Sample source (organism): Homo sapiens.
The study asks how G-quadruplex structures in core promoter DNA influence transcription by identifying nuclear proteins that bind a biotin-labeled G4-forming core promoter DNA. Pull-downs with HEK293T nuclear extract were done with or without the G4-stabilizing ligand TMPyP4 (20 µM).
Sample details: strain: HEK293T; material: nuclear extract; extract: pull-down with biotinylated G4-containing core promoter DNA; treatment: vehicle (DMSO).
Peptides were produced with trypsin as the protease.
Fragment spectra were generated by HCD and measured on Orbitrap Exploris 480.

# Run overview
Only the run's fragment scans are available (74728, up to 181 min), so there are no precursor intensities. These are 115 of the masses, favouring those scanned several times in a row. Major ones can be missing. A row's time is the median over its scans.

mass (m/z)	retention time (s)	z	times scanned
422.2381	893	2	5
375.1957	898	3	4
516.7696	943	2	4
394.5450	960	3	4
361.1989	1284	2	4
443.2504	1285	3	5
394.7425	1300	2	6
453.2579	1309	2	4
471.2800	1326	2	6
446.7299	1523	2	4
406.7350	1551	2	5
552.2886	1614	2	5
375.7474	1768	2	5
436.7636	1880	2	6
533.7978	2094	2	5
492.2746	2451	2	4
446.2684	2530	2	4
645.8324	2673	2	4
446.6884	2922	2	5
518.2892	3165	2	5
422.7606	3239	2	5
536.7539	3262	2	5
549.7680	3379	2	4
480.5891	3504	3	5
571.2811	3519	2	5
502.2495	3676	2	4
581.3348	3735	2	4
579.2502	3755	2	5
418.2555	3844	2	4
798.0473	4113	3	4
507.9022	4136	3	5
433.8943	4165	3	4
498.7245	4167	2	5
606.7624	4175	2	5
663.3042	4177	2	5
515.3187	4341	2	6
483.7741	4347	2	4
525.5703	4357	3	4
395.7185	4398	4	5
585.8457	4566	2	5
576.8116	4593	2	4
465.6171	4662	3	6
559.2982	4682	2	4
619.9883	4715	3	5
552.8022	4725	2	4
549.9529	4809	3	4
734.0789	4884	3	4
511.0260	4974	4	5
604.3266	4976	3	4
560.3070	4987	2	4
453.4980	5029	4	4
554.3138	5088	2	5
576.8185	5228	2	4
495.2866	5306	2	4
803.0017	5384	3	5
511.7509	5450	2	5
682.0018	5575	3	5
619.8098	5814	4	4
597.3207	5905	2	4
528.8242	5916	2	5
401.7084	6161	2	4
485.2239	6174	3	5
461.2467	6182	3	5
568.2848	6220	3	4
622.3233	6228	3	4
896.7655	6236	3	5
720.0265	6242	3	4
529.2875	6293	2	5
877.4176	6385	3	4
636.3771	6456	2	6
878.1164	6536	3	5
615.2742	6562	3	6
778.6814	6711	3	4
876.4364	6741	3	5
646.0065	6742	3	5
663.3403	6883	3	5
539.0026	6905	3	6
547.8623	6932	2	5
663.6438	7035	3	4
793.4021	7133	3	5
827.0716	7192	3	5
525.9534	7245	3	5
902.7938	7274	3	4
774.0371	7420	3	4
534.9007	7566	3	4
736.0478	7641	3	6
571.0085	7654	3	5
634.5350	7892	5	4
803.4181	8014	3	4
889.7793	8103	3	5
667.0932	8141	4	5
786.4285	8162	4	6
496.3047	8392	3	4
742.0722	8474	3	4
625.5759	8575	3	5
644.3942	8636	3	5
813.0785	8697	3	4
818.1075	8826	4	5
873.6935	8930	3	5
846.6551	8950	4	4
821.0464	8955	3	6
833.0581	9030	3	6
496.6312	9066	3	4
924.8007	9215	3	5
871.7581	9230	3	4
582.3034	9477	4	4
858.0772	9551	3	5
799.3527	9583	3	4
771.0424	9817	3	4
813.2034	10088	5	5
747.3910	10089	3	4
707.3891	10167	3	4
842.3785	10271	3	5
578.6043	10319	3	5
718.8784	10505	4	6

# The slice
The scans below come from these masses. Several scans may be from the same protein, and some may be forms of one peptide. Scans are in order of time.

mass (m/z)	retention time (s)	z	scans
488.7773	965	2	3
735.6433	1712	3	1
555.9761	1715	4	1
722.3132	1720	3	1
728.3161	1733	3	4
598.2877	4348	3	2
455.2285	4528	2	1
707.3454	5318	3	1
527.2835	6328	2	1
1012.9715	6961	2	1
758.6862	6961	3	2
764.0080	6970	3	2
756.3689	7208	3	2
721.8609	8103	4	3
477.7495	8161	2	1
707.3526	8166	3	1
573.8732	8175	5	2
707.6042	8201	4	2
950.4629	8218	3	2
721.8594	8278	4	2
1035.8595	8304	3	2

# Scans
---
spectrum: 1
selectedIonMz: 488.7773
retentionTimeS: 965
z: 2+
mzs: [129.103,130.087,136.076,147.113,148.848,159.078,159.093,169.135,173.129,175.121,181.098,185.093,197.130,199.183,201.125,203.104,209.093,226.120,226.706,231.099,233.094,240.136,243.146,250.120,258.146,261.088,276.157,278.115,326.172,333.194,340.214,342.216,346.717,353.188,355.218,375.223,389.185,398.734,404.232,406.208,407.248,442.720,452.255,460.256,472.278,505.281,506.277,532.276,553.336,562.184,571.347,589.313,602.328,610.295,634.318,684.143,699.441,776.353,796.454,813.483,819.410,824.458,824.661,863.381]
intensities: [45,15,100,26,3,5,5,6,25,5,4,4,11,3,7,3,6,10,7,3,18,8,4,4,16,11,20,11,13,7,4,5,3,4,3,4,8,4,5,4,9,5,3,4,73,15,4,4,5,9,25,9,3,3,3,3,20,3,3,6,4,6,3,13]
Fragment matches: 129.10 -> y1-18, 130.09 -> y1-17, 136.08 -> immonium Y, 147.11 -> y1, 169.14 -> VP-28 internal, 197.13 -> VP internal, 243.15 -> NK internal, 250.12 -> a2, 258.15 -> y2-18, 261.09 -> b2-17, 276.16 -> y2, 278.12 -> b2, 326.17 -> PVE internal, 342.22 -> NKV internal, 375.22 -> y3, 389.19 -> b3-17, 398.73 -> y7-17(2+), 406.21 -> b3, 407.25 -> y7(2+), 472.28 -> y4, 505.28 -> b4, 553.34 -> y5-18, 571.35 -> y5, 602.33 -> b5, 699.44 -> y6, 796.45 -> y7-17, 813.48 -> y7
Potential peptides:
- YNKVPVEK (confidence 99%)
Source protein: DNA topoisomerase 1 (TOP1, P11387)

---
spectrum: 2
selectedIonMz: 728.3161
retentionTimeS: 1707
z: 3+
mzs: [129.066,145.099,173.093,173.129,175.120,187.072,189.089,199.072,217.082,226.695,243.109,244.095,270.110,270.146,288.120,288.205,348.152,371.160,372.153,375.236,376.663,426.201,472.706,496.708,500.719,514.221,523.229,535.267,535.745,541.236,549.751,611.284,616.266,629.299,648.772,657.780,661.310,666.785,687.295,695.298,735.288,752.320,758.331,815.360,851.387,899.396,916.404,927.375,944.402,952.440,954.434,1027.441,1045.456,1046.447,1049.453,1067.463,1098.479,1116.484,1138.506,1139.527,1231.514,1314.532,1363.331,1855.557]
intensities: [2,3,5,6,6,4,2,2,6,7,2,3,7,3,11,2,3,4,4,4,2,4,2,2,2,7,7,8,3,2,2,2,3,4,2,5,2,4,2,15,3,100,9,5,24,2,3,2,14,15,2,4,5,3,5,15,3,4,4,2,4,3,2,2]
Fragment matches: 129.07 -> b2, 145.10 -> TA-28 internal, 173.09 -> TA internal, 175.12 -> y1, 187.07 -> EG internal, 189.09 -> DT-28 internal, 199.07 -> DT-18 internal, 217.08 -> DT internal, 243.11 -> b3, 244.10 -> NE internal, 270.11 -> GET-18 internal, 288.12 -> GET internal, 288.21 -> y2, 348.15 -> y5(2+), 371.16 -> b7-17(2+), 372.15 -> b4, 375.24 -> y3, 376.66 -> y6(2+), 426.20 -> y7(2+), 472.71 -> b9(2+), 514.22 -> b10-18(2+), 523.23 -> b10(2+), 535.27 -> y4, 611.28 -> b6-18, 616.27 -> b12(2+), 629.30 -> b6, 657.78 -> b13-18(2+), 666.79 -> b13(2+), 695.30 -> y5, 735.29 -> y6-17, 752.32 -> y6, 758.33 -> b7, 815.36 -> b8, 851.39 -> y7, 916.40 -> a9, 927.38 -> b9-17, 944.40 -> b9, 952.44 -> y8, 1027.44 -> b10-18, 1045.46 -> b10, 1049.45 -> y9-18, 1067.46 -> y9, 1098.48 -> b11-18, 1116.48 -> b11, 1138.51 -> y10, 1231.51 -> b12, 1314.53 -> b13-18
Potential peptides:
- AGNEKEEGETADTVGC[Carbamidomethyl]C[Carbamidomethyl]SLR (confidence 99%)
Source protein: DNA topoisomerase 1 (TOP1, P11387)

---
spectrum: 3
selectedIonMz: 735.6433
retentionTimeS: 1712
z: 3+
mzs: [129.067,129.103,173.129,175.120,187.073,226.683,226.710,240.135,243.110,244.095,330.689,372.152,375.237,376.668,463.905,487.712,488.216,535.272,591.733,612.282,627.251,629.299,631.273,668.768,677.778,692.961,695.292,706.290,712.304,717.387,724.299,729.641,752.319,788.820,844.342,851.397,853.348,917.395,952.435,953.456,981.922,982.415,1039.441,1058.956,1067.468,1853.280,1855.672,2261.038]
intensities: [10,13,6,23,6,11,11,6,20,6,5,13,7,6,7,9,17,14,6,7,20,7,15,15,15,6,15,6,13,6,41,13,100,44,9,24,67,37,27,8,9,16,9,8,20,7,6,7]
Relative to scan 2, the neutral mass is about 21.98 Da heavier. Recurring here: scan 2's y3, y4, y5, y6, y6(2+), y7, y8 and y9. Moved by the same mass, divided by the ion's charge: scan 2's b12(2+) to 627.25, b13(2+) to 677.78.
Fragment matches: 129.07 -> b2, 175.12 -> y1, 187.07 -> EG internal, 243.11 -> b3, 244.10 -> NE internal, 372.15 -> b4, 375.24 -> y3, 376.67 -> y6(2+), 535.27 -> y4, 627.25 -> b12(2+), 629.30 -> b6, 668.77 -> b13-18(2+), 677.78 -> b13(2+), 692.96 -> y18(3+), 695.29 -> y5, 724.30 -> y13(2+), 729.64 -> p-18(3+), 752.32 -> y6, 788.82 -> y14(2+), 844.34 -> y15-18(2+), 851.40 -> y7, 853.35 -> y15(2+), 917.40 -> y16(2+), 952.44 -> y8, 981.92 -> y17(2+), 982.42 -> y17(2+) 13C, 1058.96 -> y19-17(2+), 1067.47 -> y9
Potential peptides:
- AGNEKEEGETADTVGC[Carbamidomethyl]C[Carbamidomethyl]SLR, carrying a sodium ion in place of a proton (+21.982 Da) at an undetermined site (confidence 90%)
Source protein: DNA topoisomerase 1 (TOP1, P11387)

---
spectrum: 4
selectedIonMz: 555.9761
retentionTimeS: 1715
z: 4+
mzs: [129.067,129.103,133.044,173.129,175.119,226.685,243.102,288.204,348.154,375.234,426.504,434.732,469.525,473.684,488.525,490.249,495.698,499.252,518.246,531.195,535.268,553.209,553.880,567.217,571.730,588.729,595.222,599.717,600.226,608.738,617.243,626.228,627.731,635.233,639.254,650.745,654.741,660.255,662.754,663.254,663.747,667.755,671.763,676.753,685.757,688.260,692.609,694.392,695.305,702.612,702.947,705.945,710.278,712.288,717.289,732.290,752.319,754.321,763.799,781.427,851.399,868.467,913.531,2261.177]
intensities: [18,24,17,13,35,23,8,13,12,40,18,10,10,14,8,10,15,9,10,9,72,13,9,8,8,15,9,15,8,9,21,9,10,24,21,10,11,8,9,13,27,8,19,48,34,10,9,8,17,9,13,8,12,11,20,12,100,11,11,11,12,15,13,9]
Against scan 2, this peptide measures about 37.95 Da heavier. Recurring here: scan 2's y1, y2, y3, y4, y5, y5(2+), y6 and y7. Shifted by that mass, divided by the ion's charge: scan 2's b12(2+) to 635.23, b13(2+) to 685.76.
Fragment matches: 129.07 -> b2, 133.04 -> immonium C(cam), 175.12 -> y1, 288.20 -> y2, 348.15 -> y5(2+), 375.23 -> y3, 518.25 -> y4-17, 535.27 -> y4, 553.21 -> y9(2+), 588.73 -> y10(2+), 617.24 -> y16(3+), 626.23 -> b12-18(2+), 635.23 -> b12(2+), 639.25 -> y11(2+), 676.75 -> b13-18(2+), 685.76 -> b13(2+), 695.31 -> y5, 717.29 -> y19(3+), 732.29 -> y13(2+), 752.32 -> y6, 763.80 -> b15(2+), 851.40 -> y7
Potential peptides:
- AGNEKEEGETADTVGC[Carbamidomethyl]C[Carbamidomethyl]SLR with a calcium ion in place of two protons (+37.947 Da); the site is not settled (confidence 90%)
Source protein: DNA topoisomerase 1 (TOP1, P11387)

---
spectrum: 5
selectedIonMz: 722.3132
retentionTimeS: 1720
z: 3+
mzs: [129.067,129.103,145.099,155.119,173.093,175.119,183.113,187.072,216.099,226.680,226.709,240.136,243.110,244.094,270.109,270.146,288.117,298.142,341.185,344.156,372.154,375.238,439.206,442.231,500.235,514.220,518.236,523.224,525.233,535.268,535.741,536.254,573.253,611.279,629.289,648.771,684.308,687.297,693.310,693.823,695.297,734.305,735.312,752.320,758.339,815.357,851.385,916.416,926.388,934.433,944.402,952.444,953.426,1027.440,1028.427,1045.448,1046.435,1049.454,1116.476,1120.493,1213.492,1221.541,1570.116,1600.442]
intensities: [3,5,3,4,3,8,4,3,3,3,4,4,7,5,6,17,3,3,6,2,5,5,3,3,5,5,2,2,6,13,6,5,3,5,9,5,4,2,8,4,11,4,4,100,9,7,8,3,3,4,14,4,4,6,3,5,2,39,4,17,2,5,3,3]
Fragment matches: 129.07 -> b2, 145.10 -> TA-28 internal, 173.09 -> TA internal, 175.12 -> y1, 187.07 -> EG internal, 216.10 -> NE-28 internal, 243.11 -> b3, 244.09 -> NE internal, 270.11 -> TAD[Dehydrated] internal, 298.14 -> D[Dehydrated]TV internal, 344.16 -> a4, 372.15 -> b4, 375.24 -> y3, 514.22 -> b10-18(2+), 518.24 -> y4-17, 523.22 -> b10(2+), 525.23 -> y9(2+), 535.27 -> y4, 611.28 -> y11(2+), 629.29 -> b6, 648.77 -> b13-18(2+), 695.30 -> y5, 734.31 -> y6-18, 752.32 -> y6, 758.34 -> b7, 815.36 -> b8, 851.39 -> y7, 926.39 -> b9-18, 934.43 -> y8-18, 944.40 -> b9, 952.44 -> y8, 1027.44 -> b10-18, 1028.43 -> b10-17, 1045.45 -> b10, 1049.45 -> y9, 1116.48 -> b11, 1120.49 -> y10, 1213.49 -> b12, 1221.54 -> y11
Potential peptides:
- AGNEKEEGETAD[Dehydrated]TVGC[Carbamidomethyl]C[Carbamidomethyl]SLR (confidence 45%)
- AGNEKEEGETADT[Dehydrated]VGC[Carbamidomethyl]C[Carbamidomethyl]SLR (confidence 45%)
Source protein: DNA topoisomerase 1 (TOP1, P11387)

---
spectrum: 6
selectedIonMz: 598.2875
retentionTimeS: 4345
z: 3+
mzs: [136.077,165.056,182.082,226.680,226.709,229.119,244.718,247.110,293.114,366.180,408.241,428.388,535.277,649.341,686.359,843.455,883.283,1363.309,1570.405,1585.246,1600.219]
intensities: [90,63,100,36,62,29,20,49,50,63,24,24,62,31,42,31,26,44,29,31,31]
Fragment matches: 136.08 -> immonium Y, 182.08 -> y1, 229.12 -> b2, 293.11 -> y2-18, 366.18 -> b3, 535.28 -> b9(2+), 649.34 -> b11(2+), 843.46 -> b7
Potential peptides:
- VEHINLHPELDGQEY (confidence 90%)
Source protein: DNA topoisomerase 1 (TOP1, P11387)

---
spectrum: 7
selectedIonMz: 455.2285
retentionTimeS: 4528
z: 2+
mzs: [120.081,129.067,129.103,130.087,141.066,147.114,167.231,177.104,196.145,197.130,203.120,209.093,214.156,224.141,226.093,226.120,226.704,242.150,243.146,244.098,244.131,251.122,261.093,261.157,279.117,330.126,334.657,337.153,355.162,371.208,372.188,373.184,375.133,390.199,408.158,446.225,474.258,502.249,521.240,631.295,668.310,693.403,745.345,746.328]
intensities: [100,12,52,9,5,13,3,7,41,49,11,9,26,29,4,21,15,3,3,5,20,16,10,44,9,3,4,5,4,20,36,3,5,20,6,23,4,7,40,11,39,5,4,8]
Fragment matches: 120.08 -> immonium F, 129.10 -> y1-18, 130.09 -> y1-17, 147.11 -> y1, 214.16 -> a2, 224.14 -> b2-18, 242.15 -> b2, 243.15 -> y2-18, 244.13 -> y2-17, 251.12 -> FM-28 internal, 261.09 -> ME internal, 261.16 -> y2, 279.12 -> FM internal, 334.66 -> y5(2+), 371.21 -> b3-18, 372.19 -> b3-17, 375.13 -> MEN internal, 390.20 -> y3, 408.16 -> FME internal, 446.23 -> p-18(2+), 502.25 -> b4-18, 521.24 -> y4, 631.30 -> b5-18, 668.31 -> y5, 745.35 -> b6-18, 746.33 -> b6-17
Potential peptides:
- QLFMENK (confidence 99%)
Source protein: DNA topoisomerase 1 (TOP1, P11387) (or a close relative)

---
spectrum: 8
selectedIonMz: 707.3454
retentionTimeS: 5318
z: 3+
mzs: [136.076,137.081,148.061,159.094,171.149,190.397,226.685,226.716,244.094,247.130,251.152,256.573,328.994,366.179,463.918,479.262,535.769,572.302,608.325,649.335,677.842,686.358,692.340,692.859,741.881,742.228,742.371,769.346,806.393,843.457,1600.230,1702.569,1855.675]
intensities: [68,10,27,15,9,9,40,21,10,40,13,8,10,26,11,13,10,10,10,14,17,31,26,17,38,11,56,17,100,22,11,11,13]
Relative to scan 6, the neutral mass is about 327.17 Da heavier. The peaks in common include scan 6's b3, b7 and b11(2+).
Fragment matches: 136.08 -> immonium Y, 137.08 -> immonium Y 13C, 148.06 -> y1, 247.13 -> y2, 251.15 -> HI internal, 366.18 -> b3, 479.26 -> b4, 649.34 -> b11(2+), 677.84 -> b12(2+), 741.88 -> b13(2+), 806.39 -> b14(2+), 843.46 -> b7
Potential peptides:
- VEHINLHPELDGQEYVVE (confidence 99%)
Source protein: DNA topoisomerase 1 (TOP1, P11387)

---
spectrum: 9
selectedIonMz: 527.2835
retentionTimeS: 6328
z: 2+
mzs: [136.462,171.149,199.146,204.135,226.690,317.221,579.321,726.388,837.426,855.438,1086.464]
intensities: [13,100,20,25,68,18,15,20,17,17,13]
Fragment matches: 171.15 -> a2, 199.15 -> b2, 204.14 -> y2, 317.22 -> y3, 579.32 -> y5, 726.39 -> y6, 837.43 -> y7-18, 855.44 -> y7
Potential peptides:
- VVEFDFLGK (confidence 99%)
Source protein: DNA topoisomerase 1 (TOP1, P11387) (or a close relative)

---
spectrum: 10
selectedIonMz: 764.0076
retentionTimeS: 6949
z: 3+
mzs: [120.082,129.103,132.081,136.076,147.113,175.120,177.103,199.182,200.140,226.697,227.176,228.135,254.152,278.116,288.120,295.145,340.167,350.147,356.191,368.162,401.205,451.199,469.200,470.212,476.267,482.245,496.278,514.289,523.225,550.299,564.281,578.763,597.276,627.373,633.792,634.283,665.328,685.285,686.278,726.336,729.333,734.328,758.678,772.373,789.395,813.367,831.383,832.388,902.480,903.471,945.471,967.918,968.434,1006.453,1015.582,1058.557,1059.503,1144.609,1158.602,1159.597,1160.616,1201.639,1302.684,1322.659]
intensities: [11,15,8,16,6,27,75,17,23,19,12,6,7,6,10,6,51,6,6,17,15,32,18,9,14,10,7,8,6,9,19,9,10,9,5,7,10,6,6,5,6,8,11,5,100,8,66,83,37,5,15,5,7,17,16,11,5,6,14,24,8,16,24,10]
Fragment matches: 120.08 -> immonium F, 175.12 -> y1, 200.14 -> a2, 228.14 -> b2, 356.19 -> b3, 550.30 -> y4, 578.76 -> b9(2+), 633.79 -> b10-18(2+), 634.28 -> b10-17(2+), 665.33 -> y5, 967.92 -> y15(2+), 1006.45 -> y8
Potential peptides:
- NLQLFMENKQPEDDLFDR with a calcium ion in place of two protons (+37.947 Da); the site is not settled (confidence 40%)
Source protein: DNA topoisomerase 1 (TOP1, P11387), if the peptide is right

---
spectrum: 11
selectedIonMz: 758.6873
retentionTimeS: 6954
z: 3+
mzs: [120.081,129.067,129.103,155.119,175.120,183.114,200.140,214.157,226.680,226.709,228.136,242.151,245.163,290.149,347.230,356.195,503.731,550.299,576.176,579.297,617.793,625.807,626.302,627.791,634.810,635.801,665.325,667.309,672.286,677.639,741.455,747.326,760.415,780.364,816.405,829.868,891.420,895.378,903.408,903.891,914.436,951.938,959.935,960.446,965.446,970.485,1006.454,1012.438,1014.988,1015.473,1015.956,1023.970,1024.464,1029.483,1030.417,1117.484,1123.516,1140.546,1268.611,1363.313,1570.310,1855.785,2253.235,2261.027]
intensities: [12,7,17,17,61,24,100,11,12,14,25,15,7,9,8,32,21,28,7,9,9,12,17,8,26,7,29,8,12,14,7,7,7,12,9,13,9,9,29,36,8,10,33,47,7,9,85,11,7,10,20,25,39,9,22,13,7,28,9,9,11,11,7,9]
Fragment matches: 120.08 -> immonium F, 175.12 -> y1, 200.14 -> a2, 214.16 -> LQ-28 internal, 228.14 -> b2, 242.15 -> LQ internal, 290.15 -> y2, 356.20 -> b3, 503.73 -> y8(2+), 550.30 -> y4, 625.81 -> b10-18(2+), 626.30 -> b10-17(2+), 634.81 -> b10(2+), 665.33 -> y5, 780.36 -> y6, 829.87 -> y13(2+), 903.41 -> y14(2+), 959.94 -> y15(2+), 1006.45 -> y8, 1012.44 -> b8, 1015.47 -> y16-17(2+), 1023.97 -> y16(2+), 1024.46 -> y16(2+) 13C, 1117.48 -> y9-17, 1123.52 -> b9-17, 1140.55 -> b9, 1268.61 -> b10
Potential peptides:
- NLQLFMENKQPEDDLFDR plus a sodium ion in place of a proton (+21.982 Da), site not determined (confidence 90%)
Source protein: DNA topoisomerase 1 (TOP1, P11387)

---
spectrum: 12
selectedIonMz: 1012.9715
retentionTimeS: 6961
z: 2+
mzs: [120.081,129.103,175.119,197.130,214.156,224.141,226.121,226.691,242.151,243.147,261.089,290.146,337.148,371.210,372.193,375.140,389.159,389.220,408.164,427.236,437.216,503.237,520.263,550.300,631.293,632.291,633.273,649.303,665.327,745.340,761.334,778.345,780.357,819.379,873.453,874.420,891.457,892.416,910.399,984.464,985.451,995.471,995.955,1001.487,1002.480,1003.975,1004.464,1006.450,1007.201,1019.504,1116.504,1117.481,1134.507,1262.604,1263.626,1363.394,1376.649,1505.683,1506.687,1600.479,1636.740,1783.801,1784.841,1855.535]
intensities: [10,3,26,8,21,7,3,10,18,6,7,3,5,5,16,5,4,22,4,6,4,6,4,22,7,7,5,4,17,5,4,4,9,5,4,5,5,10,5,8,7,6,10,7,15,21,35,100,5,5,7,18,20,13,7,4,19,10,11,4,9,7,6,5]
Against scan 7, the neutral mass is about 1115.49 Da heavier. Recurring here: scan 7's b2. Shifted by that mass: scan 7's y1 to 1262.60 (y10 here), y2 to 1376.65 (y11 here), y3 to 1505.68 (y12 here), y4 to 1636.74 (y13 here), y5 to 1783.80 (y14 here).
Fragment matches: 120.08 -> immonium F, 175.12 -> y1, 214.16 -> a2, 224.14 -> b2-18, 226.12 -> QP internal, 242.15 -> b2, 243.15 -> NK internal, 261.09 -> ME internal, 290.15 -> y2, 371.21 -> b3-18, 372.19 -> b3-17, 389.22 -> b3, 437.22 -> y3, 503.24 -> b4-17, 520.26 -> b4, 550.30 -> y4, 631.29 -> b5-18, 649.30 -> b5, 665.33 -> y5, 745.34 -> b6-18, 780.36 -> y6, 874.42 -> b7-17, 1001.49 -> b8-18, 1002.48 -> b8-17, 1003.98 -> p-18(2+), 1004.46 -> p-17(2+), 1006.45 -> y8, 1019.50 -> b8, 1116.50 -> y9-18, 1117.48 -> y9-17, 1134.51 -> y9, 1262.60 -> y10, 1376.65 -> y11, 1505.68 -> y12, 1506.69 -> y12 13C, 1636.74 -> y13, 1783.80 -> y14
Potential peptides:
- QLFMENKQPEDDLFDR (confidence 99%)
Source protein: DNA topoisomerase 1 (TOP1, P11387)

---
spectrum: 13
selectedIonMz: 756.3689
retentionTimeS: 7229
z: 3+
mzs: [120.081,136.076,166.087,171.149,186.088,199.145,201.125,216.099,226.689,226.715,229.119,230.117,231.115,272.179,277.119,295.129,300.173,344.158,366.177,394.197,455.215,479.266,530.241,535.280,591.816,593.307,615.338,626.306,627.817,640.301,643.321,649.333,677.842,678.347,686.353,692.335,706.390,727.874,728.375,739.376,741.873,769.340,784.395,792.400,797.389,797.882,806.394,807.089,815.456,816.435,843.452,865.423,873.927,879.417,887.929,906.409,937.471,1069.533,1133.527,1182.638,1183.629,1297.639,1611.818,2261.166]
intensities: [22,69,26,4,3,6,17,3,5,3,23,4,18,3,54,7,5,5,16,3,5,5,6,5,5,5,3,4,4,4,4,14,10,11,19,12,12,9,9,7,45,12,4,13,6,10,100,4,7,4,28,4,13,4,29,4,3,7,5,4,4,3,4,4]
Compared with scan 8, the neutral mass is about 147.07 Da heavier. Recurring here: scan 8's b3, b4, b7, b11(2+), b12(2+), b13(2+) and b14(2+). Shifted by that mass: scan 8's y1 to 295.13 (y2 here), y2 to 394.20 (y3 here).
Fragment matches: 120.08 -> immonium F, 136.08 -> immonium Y, 166.09 -> y1, 171.15 -> VV-28 internal, 186.09 -> GQ internal, 199.15 -> VV internal, 201.13 -> a2, 229.12 -> b2, 277.12 -> y2-18, 295.13 -> y2, 366.18 -> b3, 394.20 -> y3, 455.22 -> PELD internal, 479.27 -> b4, 535.28 -> b9(2+), 591.82 -> b10(2+), 593.31 -> b5, 649.33 -> b11(2+), 677.84 -> b12(2+), 678.35 -> b12(2+) 13C, 706.39 -> b6, 741.87 -> b13(2+), 797.39 -> b14-18(2+), 797.88 -> b14-17(2+), 806.39 -> b14(2+), 815.46 -> a7, 843.45 -> b7, 879.42 -> b15-17(2+), 887.93 -> b15(2+), 937.47 -> b16(2+), 1069.53 -> b9, 1182.64 -> b10, 1297.64 -> b11
Potential peptides:
- VEHINLHPELDGQEYVVEF (confidence 99%)
Source protein: DNA topoisomerase 1 (TOP1, P11387)

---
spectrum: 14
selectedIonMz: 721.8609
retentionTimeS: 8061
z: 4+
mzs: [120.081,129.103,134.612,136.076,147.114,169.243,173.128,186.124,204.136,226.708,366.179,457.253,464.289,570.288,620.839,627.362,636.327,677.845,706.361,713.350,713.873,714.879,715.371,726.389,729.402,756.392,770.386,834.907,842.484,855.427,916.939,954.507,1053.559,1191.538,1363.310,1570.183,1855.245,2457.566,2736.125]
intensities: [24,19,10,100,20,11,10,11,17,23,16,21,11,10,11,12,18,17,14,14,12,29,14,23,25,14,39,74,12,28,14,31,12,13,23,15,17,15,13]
Fragment matches: 120.08 -> immonium F, 129.10 -> y1-18, 136.08 -> immonium Y, 147.11 -> y1, 186.12 -> y2-18, 204.14 -> y2, 366.18 -> b3, 464.29 -> y4, 677.85 -> b11(2+), 706.36 -> b12(2+), 726.39 -> y6, 770.39 -> b13(2+), 834.91 -> b14(2+), 855.43 -> y7, 954.51 -> y8, 1053.56 -> y9
Potential peptides:
- VEHINLH[Carbamidomethyl]PELDGQEYVVEFDFLGK (confidence 45%)
- VEHINLHPELD[Carbamidomethyl]GQEYVVEFDFLGK (confidence 10%)
- VEHINLHPE[Carbamidomethyl]LDGQEYVVEFDFLGK (confidence 10%)
Source protein: DNA topoisomerase 1 (TOP1, P11387), if the peptide is right

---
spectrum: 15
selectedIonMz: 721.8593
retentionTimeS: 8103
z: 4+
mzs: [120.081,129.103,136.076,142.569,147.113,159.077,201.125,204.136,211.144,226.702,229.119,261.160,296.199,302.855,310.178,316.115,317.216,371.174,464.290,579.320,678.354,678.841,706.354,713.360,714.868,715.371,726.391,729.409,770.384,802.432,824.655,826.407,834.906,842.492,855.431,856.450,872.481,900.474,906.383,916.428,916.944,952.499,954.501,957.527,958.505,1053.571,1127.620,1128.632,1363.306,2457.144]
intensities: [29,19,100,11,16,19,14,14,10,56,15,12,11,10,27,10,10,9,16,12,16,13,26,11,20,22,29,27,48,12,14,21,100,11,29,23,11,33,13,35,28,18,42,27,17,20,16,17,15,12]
Fragment matches: 120.08 -> immonium F, 129.10 -> y1-18, 136.08 -> immonium Y, 147.11 -> y1, 201.13 -> a2, 204.14 -> y2, 229.12 -> b2, 261.16 -> FL internal, 317.22 -> y3, 464.29 -> y4, 579.32 -> y5, 706.35 -> b12(2+), 726.39 -> y6, 770.38 -> b13(2+), 826.41 -> b14-17(2+), 834.91 -> b14(2+), 855.43 -> y7, 872.48 -> a7, 900.47 -> b7, 916.43 -> b15(2+), 954.50 -> y8, 1053.57 -> y9
Potential peptides:
- VEHINLH[Carbamidomethyl]PELDGQEYVVEFDFLGK (confidence 35%)
- VEH[Carbamidomethyl]INLHPELDGQEYVVEFDFLGK (confidence 35%)
Source protein: DNA topoisomerase 1 (TOP1, P11387), if the peptide is right

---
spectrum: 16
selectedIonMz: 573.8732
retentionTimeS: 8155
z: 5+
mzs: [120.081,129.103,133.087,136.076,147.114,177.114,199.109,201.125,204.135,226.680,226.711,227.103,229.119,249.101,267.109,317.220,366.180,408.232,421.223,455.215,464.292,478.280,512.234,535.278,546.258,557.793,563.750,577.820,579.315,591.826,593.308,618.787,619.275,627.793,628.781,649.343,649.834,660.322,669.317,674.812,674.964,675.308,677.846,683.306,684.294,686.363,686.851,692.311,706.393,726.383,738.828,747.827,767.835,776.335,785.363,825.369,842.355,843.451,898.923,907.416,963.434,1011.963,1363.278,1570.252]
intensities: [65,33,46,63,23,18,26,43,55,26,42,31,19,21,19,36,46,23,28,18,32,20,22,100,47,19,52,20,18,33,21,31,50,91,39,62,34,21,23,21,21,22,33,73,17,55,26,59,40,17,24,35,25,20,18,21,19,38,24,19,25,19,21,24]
Against scan 13, the neutral mass is about 598.24 Da heavier. Shared peaks include scan 13's b3, b5, b6, b7, b9(2+), b10(2+), b11(2+) and b12(2+).
Fragment matches: 120.08 -> immonium F, 129.10 -> y1-18, 136.08 -> immonium Y, 147.11 -> y1, 199.11 -> PE-28 internal, 201.13 -> a2, 204.14 -> y2, 227.10 -> PE internal, 229.12 -> b2, 249.10 -> EH-18 internal, 267.11 -> EH internal, 317.22 -> y3, 366.18 -> b3, 455.22 -> PELD internal, 464.29 -> y4, 478.28 -> HINL internal, 535.28 -> b9(2+), 546.26 -> y9(2+), 579.32 -> y5, 591.83 -> b10(2+), 593.31 -> b5, 618.79 -> y10-18(2+), 619.28 -> y10-17(2+), 627.79 -> y10(2+), 649.34 -> b11(2+), 677.85 -> b12(2+), 683.31 -> y11-18(2+), 692.31 -> y11(2+), 706.39 -> b6, 726.38 -> y6, 747.83 -> y12-17(2+), 776.34 -> y13-17(2+), 843.45 -> b7, 898.92 -> y15(2+), 963.43 -> y16(2+), 1011.96 -> y17(2+)
Potential peptides:
- VEHINLHPELDGQEYVVEFDFLGK with a calcium ion in place of two protons (+37.947 Da); the site is not settled (confidence 90%)
Source protein: DNA topoisomerase 1 (TOP1, P11387)

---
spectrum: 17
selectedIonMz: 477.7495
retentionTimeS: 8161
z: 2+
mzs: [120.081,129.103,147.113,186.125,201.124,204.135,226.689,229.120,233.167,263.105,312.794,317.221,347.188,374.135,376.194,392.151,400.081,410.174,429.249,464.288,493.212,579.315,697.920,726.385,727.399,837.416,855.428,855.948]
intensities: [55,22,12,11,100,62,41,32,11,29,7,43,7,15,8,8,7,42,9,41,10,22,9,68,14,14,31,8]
Compared with scan 9, the neutral mass is about 99.07 Da lighter. The peaks in common include scan 9's y2, y3, y5, y6 and y7.
Fragment matches: 120.08 -> immonium F, 129.10 -> y1-18, 147.11 -> y1, 186.13 -> y2-18, 201.12 -> a2, 204.14 -> y2, 229.12 -> b2, 263.11 -> FD internal, 317.22 -> y3, 410.17 -> FDF internal, 464.29 -> y4, 579.32 -> y5, 726.39 -> y6, 837.42 -> y7-18, 855.43 -> y7
Potential peptides:
- VEFDFLGK (confidence 99%)
Source protein: DNA topoisomerase 1 (TOP1, P11387) (or a close relative)

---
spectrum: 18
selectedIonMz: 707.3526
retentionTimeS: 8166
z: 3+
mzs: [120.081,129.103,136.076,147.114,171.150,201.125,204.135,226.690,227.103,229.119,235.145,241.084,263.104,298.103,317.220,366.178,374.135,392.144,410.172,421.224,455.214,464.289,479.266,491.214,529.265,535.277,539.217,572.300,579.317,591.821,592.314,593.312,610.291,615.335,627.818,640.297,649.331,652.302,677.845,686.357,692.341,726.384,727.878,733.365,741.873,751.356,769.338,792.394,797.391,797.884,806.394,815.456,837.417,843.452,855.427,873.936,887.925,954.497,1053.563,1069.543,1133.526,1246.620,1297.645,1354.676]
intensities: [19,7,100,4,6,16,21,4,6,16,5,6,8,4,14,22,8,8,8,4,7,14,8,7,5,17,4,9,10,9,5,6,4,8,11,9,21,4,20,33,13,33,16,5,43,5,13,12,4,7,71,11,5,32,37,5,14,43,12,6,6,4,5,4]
The same precursor as scan 8, but 47 min later. Recurring here: scan 8's b3, b4, b7, b11(2+), b12(2+), b13(2+) and b14(2+).
Fragment matches: 136.08 -> immonium Y, 201.13 -> a2, 227.10 -> PE internal, 229.12 -> b2, 366.18 -> b3, 455.21 -> PELD internal, 479.27 -> b4, 535.28 -> b9(2+), 591.82 -> b10(2+), 593.31 -> b5, 640.30 -> PELDGQ internal, 649.33 -> b11(2+), 677.85 -> b12(2+), 733.37 -> b13-17(2+), 741.87 -> b13(2+), 797.39 -> b14-18(2+), 797.88 -> b14-17(2+), 806.39 -> b14(2+), 815.46 -> a7, 843.45 -> b7, 887.93 -> b15(2+), 1069.54 -> b9, 1297.65 -> b11, 1354.68 -> b12
Potential peptides:
- VEHINLHPELDGQEYVVE (confidence 90%)
Source protein: DNA topoisomerase 1 (TOP1, P11387)

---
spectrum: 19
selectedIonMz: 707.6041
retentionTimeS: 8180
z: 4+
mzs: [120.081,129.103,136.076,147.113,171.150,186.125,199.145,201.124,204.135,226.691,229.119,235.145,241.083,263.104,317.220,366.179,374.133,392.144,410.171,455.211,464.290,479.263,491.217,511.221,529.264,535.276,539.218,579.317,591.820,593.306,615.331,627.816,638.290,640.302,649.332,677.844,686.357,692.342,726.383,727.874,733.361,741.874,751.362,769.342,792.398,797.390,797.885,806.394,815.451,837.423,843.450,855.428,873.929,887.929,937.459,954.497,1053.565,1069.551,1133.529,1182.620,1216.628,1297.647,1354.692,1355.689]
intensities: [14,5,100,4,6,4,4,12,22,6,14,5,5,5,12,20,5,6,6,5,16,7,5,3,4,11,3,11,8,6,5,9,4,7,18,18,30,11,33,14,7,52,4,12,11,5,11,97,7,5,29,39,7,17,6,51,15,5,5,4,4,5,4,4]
Compared with scan 16, the neutral mass is about 37.94 Da lighter. The peaks in common include scan 16's b11(2+), b12(2+), y1, y2, y3, y4, y5 and y6.
Fragment matches: 120.08 -> immonium F, 129.10 -> y1-18, 136.08 -> immonium Y, 147.11 -> y1, 171.15 -> VV-28 internal, 186.13 -> y2-18, 199.15 -> VV internal, 201.12 -> a2, 204.14 -> y2, 229.12 -> b2, 263.10 -> FD internal, 317.22 -> y3, 366.18 -> b3, 374.13 -> EFD-18 internal, 392.14 -> EFD internal, 410.17 -> FDF internal, 464.29 -> y4, 479.26 -> b4, 491.22 -> VEFD internal, 535.28 -> b9(2+), 539.22 -> EFDF internal, 579.32 -> y5, 591.82 -> b10(2+), 593.31 -> b5, 649.33 -> b11(2+), 677.84 -> b12(2+), 726.38 -> y6, 733.36 -> b13-17(2+), 741.87 -> b13(2+), 797.39 -> b14-18(2+), 797.89 -> b14-17(2+), 806.39 -> b14(2+), 815.45 -> a7, 837.42 -> y7-18, 843.45 -> b7, 855.43 -> y7, 887.93 -> b15(2+), 937.46 -> b16(2+), 954.50 -> y8, 1053.57 -> y9, 1069.55 -> b9, 1216.63 -> y10, 1297.65 -> b11, 1354.69 -> b12, 1355.69 -> b12 13C
Potential peptides:
- VEHINLHPELDGQEYVVEFDFLGK (confidence 99%)
Source protein: DNA topoisomerase 1 (TOP1, P11387)

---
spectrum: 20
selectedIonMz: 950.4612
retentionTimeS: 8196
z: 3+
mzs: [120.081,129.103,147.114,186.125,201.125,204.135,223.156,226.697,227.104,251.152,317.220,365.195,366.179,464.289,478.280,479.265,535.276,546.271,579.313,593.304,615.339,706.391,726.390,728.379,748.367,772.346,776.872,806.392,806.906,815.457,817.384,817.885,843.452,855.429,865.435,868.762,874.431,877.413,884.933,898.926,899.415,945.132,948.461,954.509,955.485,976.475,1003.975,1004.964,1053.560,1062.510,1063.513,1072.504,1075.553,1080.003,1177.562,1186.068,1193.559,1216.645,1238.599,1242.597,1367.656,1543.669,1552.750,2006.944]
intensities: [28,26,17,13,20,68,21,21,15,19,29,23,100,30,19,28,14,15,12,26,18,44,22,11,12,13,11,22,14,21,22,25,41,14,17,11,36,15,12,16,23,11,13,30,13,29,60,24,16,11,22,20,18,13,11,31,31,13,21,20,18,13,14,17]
Compared with scan 19, this peptide measures about 21.97 Da heavier. The peaks in common include that scan's y3, y4, y5, y6, y7, y8, y9 and y10. Shifted by that mass, divided by the ion's charge: that scan's b14(2+) to 817.38, b15(2+) to 898.93, b16(2+) to 948.46.
Fragment matches: 120.08 -> immonium F, 129.10 -> y1-18, 147.11 -> y1, 186.13 -> y2-18, 201.13 -> a2, 204.14 -> y2, 223.16 -> HI-28 internal, 227.10 -> PE internal, 251.15 -> HI internal, 317.22 -> y3, 365.20 -> HIN internal, 366.18 -> b3, 464.29 -> y4, 478.28 -> HINL internal, 479.27 -> b4, 535.28 -> b9(2+), 579.31 -> y5, 593.30 -> b5, 706.39 -> b6, 726.39 -> y6, 748.37 -> y12(2+), 776.87 -> y13(2+), 815.46 -> a7, 817.38 -> b14(2+), 817.89 -> b14(2+) 13C, 843.45 -> b7, 855.43 -> y7, 874.43 -> y22(3+), 898.93 -> b15(2+), 948.46 -> b16(2+), 954.51 -> y8, 1003.98 -> y17(2+), 1053.56 -> y9, 1062.51 -> b18(2+), 1063.51 -> y18-18(2+), 1072.50 -> y18(2+), 1177.56 -> y20-17(2+), 1186.07 -> y20(2+), 1193.56 -> b20(2+), 1216.65 -> y10, 1242.60 -> y21(2+), 1367.66 -> y11, 1552.75 -> y13, 2006.94 -> y17
Potential peptides:
- VEHINLHPELDGQEYVVEFDFLGK plus a sodium ion in place of a proton (+21.982 Da), site not determined (confidence 90%)
Source protein: DNA topoisomerase 1 (TOP1, P11387)

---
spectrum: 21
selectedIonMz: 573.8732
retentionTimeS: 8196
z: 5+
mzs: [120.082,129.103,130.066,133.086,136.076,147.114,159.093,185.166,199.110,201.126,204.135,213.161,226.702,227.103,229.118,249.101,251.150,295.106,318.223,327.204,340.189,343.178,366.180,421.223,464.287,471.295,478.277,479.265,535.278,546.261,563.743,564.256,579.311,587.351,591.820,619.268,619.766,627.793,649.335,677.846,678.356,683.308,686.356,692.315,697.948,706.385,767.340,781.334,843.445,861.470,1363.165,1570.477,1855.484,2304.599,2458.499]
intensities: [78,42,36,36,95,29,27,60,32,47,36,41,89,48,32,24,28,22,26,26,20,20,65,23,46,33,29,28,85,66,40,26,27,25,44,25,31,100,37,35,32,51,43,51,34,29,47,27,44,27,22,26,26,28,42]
The same precursor as scan 16. Recurring here: that scan's b12(2+), y1, y2, y4, y5, y9(2+), y10(2+) and y11(2+).
Fragment matches: 120.08 -> immonium F, 129.10 -> y1-18, 136.08 -> immonium Y, 147.11 -> y1, 199.11 -> PE-28 internal, 201.13 -> a2, 204.14 -> y2, 227.10 -> PE internal, 229.12 -> b2, 251.15 -> HI internal, 340.19 -> PEL internal, 366.18 -> b3, 464.29 -> y4, 478.28 -> HINL internal, 479.27 -> b4, 535.28 -> b9(2+), 546.26 -> y9(2+), 579.31 -> y5, 591.82 -> b10(2+), 627.79 -> y10(2+), 649.34 -> b11(2+), 677.85 -> b12(2+), 683.31 -> y11-18(2+), 692.32 -> y11(2+), 706.39 -> b6, 843.45 -> b7
Potential peptides:
- VEHINLHPELDGQEYVVEFDFLGK with a calcium ion in place of two protons (+37.947 Da) (unlocalised) (confidence 90%)
Source protein: DNA topoisomerase 1 (TOP1, P11387)

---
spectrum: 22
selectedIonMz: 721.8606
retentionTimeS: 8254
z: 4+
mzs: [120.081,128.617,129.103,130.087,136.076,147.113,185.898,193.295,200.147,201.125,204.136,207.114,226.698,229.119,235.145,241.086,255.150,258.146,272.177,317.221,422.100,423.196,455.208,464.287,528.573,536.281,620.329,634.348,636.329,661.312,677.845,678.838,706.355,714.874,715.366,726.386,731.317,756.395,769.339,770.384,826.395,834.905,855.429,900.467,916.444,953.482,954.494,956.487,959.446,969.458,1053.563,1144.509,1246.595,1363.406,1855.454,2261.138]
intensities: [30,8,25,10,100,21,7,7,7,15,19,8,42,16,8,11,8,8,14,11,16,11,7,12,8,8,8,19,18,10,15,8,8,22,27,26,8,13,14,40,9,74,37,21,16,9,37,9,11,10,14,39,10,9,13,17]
Compared with scan 19, this peptide measures about 57.03 Da heavier. Recurring here: that scan's y1, y2, y3, y4, y6, y7, y8 and y9. Shifted by that mass, divided by the ion's charge: that scan's b3 to 423.20, b4 to 536.28, b7 to 900.47, b10(2+) to 620.33, b11(2+) to 677.85.
Fragment matches: 120.08 -> immonium F, 129.10 -> y1-18, 130.09 -> y1-17, 136.08 -> immonium Y, 147.11 -> y1, 201.13 -> a2, 204.14 -> y2, 229.12 -> b2, 317.22 -> y3, 423.20 -> b3, 464.29 -> y4, 536.28 -> b4, 620.33 -> b10(2+), 677.85 -> b11(2+), 706.36 -> b12(2+), 726.39 -> y6, 770.38 -> b13(2+), 826.40 -> b14-17(2+), 834.91 -> b14(2+), 855.43 -> y7, 900.47 -> b7, 916.44 -> b15(2+), 954.49 -> y8, 1053.56 -> y9
Potential peptides:
- VEH[Carbamidomethyl]INLHPELDGQEYVVEFDFLGK (confidence 70%)
Source protein: DNA topoisomerase 1 (TOP1, P11387), if the peptide is right

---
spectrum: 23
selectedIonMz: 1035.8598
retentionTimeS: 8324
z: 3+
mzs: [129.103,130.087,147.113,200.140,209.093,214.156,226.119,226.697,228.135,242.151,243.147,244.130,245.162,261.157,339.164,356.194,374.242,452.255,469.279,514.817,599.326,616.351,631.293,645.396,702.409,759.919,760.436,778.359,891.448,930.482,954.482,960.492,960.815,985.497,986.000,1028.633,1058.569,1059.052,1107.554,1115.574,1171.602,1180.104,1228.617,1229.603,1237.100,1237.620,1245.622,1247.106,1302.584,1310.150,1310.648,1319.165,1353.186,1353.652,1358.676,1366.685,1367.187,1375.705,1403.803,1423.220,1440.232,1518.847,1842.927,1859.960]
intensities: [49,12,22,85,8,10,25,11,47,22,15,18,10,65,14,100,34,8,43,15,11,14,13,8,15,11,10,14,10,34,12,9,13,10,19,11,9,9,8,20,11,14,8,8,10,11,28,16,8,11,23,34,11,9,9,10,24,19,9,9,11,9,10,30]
Compared with scan 11, the neutral mass is about 831.52 Da heavier. Recurring here: scan 11's b2 and b3. Moved by the same mass, divided by the ion's charge: that scan's y13(2+) to 1245.62 (y21(2+) here), y14(2+) to 1319.17 (y22(2+) here), y15(2+) to 1375.71 (y23(2+) here).
Fragment matches: 129.10 -> y1-18, 130.09 -> y1-17, 147.11 -> y1, 200.14 -> a2, 214.16 -> LQ-28 internal, 226.12 -> QP internal, 228.14 -> b2, 242.15 -> LQ internal, 243.15 -> y2-18, 244.13 -> y2-17, 261.16 -> y2, 339.16 -> b3-17, 356.19 -> b3, 374.24 -> y3, 452.26 -> b4-17, 469.28 -> b4, 514.82 -> y9(2+), 599.33 -> b5-17, 616.35 -> b5, 645.40 -> y6, 702.41 -> y12(2+), 759.92 -> y13(2+), 930.48 -> y16(2+), 986.00 -> y17-17(2+), 1028.63 -> y9, 1058.57 -> y18(2+), 1115.57 -> y19(2+), 1180.10 -> y20(2+), 1228.62 -> b10-18, 1229.60 -> b10-17, 1237.10 -> y21-17(2+), 1245.62 -> y21(2+), 1310.65 -> y22-17(2+), 1319.17 -> y22(2+), 1366.69 -> b23(2+), 1367.19 -> y23-17(2+), 1375.71 -> y23(2+), 1403.80 -> y12, 1423.22 -> b24(2+), 1518.85 -> y13, 1842.93 -> y16-17, 1859.96 -> y16
Potential peptides:
- NLQLFMENKQPEDDLFDRLNTGILNK (confidence 99%)
Source protein: DNA topoisomerase 1 (TOP1, P11387)

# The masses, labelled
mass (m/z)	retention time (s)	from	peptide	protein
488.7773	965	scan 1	YNKVPVEK	TOP1
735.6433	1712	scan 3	AGNEKEEGETADTVGC[Carbamidomethyl]C[Carbamidomethyl]SLR + a sodium ion in place of a proton (+21.982 Da) (site open)	TOP1
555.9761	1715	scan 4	AGNEKEEGETADTVGC[Carbamidomethyl]C[Carbamidomethyl]SLR + a calcium ion in place of two protons (+37.947 Da) (site open)	TOP1
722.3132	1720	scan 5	AGNEKEEGETAD[Dehydrated]TVGC[Carbamidomethyl]C[Carbamidomethyl]SLR (site uncertain)	TOP1
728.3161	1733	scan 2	AGNEKEEGETADTVGC[Carbamidomethyl]C[Carbamidomethyl]SLR	TOP1
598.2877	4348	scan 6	VEHINLHPELDGQEY	TOP1
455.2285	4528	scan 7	QLFMENK	TOP1 (or a close relative)
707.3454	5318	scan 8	VEHINLHPELDGQEYVVE	TOP1
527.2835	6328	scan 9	VVEFDFLGK	TOP1 (or a close relative)
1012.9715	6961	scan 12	QLFMENKQPEDDLFDR	TOP1
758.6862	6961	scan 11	NLQLFMENKQPEDDLFDR, carrying a sodium ion in place of a proton (+21.982 Da) at an undetermined site	TOP1
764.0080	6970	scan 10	NLQLFMENKQPEDDLFDR and a calcium ion in place of two protons (+37.947 Da), position not fixed by the fragments (only a guess)	TOP1, if the peptide is right
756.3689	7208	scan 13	VEHINLHPELDGQEYVVEF	TOP1
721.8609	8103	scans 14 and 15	VEHINLH[Carbamidomethyl]PELDGQEYVVEFDFLGK (only a guess)	TOP1, if the peptide is right
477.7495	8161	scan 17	VEFDFLGK	TOP1 (or a close relative)
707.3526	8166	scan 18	VEHINLHPELDGQEYVVE	TOP1
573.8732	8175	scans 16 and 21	VEHINLHPELDGQEYVVEFDFLGK + a calcium ion in place of two protons (+37.947 Da) (site open)	TOP1
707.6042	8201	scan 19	VEHINLHPELDGQEYVVEFDFLGK	TOP1
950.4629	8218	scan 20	VEHINLHPELDGQEYVVEFDFLGK with a sodium ion in place of a proton (+21.982 Da); the site is not settled	TOP1
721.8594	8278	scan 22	VEH[Carbamidomethyl]INLHPELDGQEYVVEFDFLGK (uncertain)	TOP1, if the peptide is right
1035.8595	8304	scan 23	NLQLFMENKQPEDDLFDRLNTGILNK	TOP1

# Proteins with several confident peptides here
- Scans 1, 2, 3, 4, 5, 6, 7, 8, 9, 11, 12, 13, 16, 17, 18, 19, 20, 21 and 23: 12 peptides of DNA topoisomerase 1 (TOP1, P11387). These scans cover residues 489-532, 538-545 and 550-575 of its 765 residues. 3 of the peptides could also come from a close relative. Scans 10, 14, 15 and 22 may belong here too.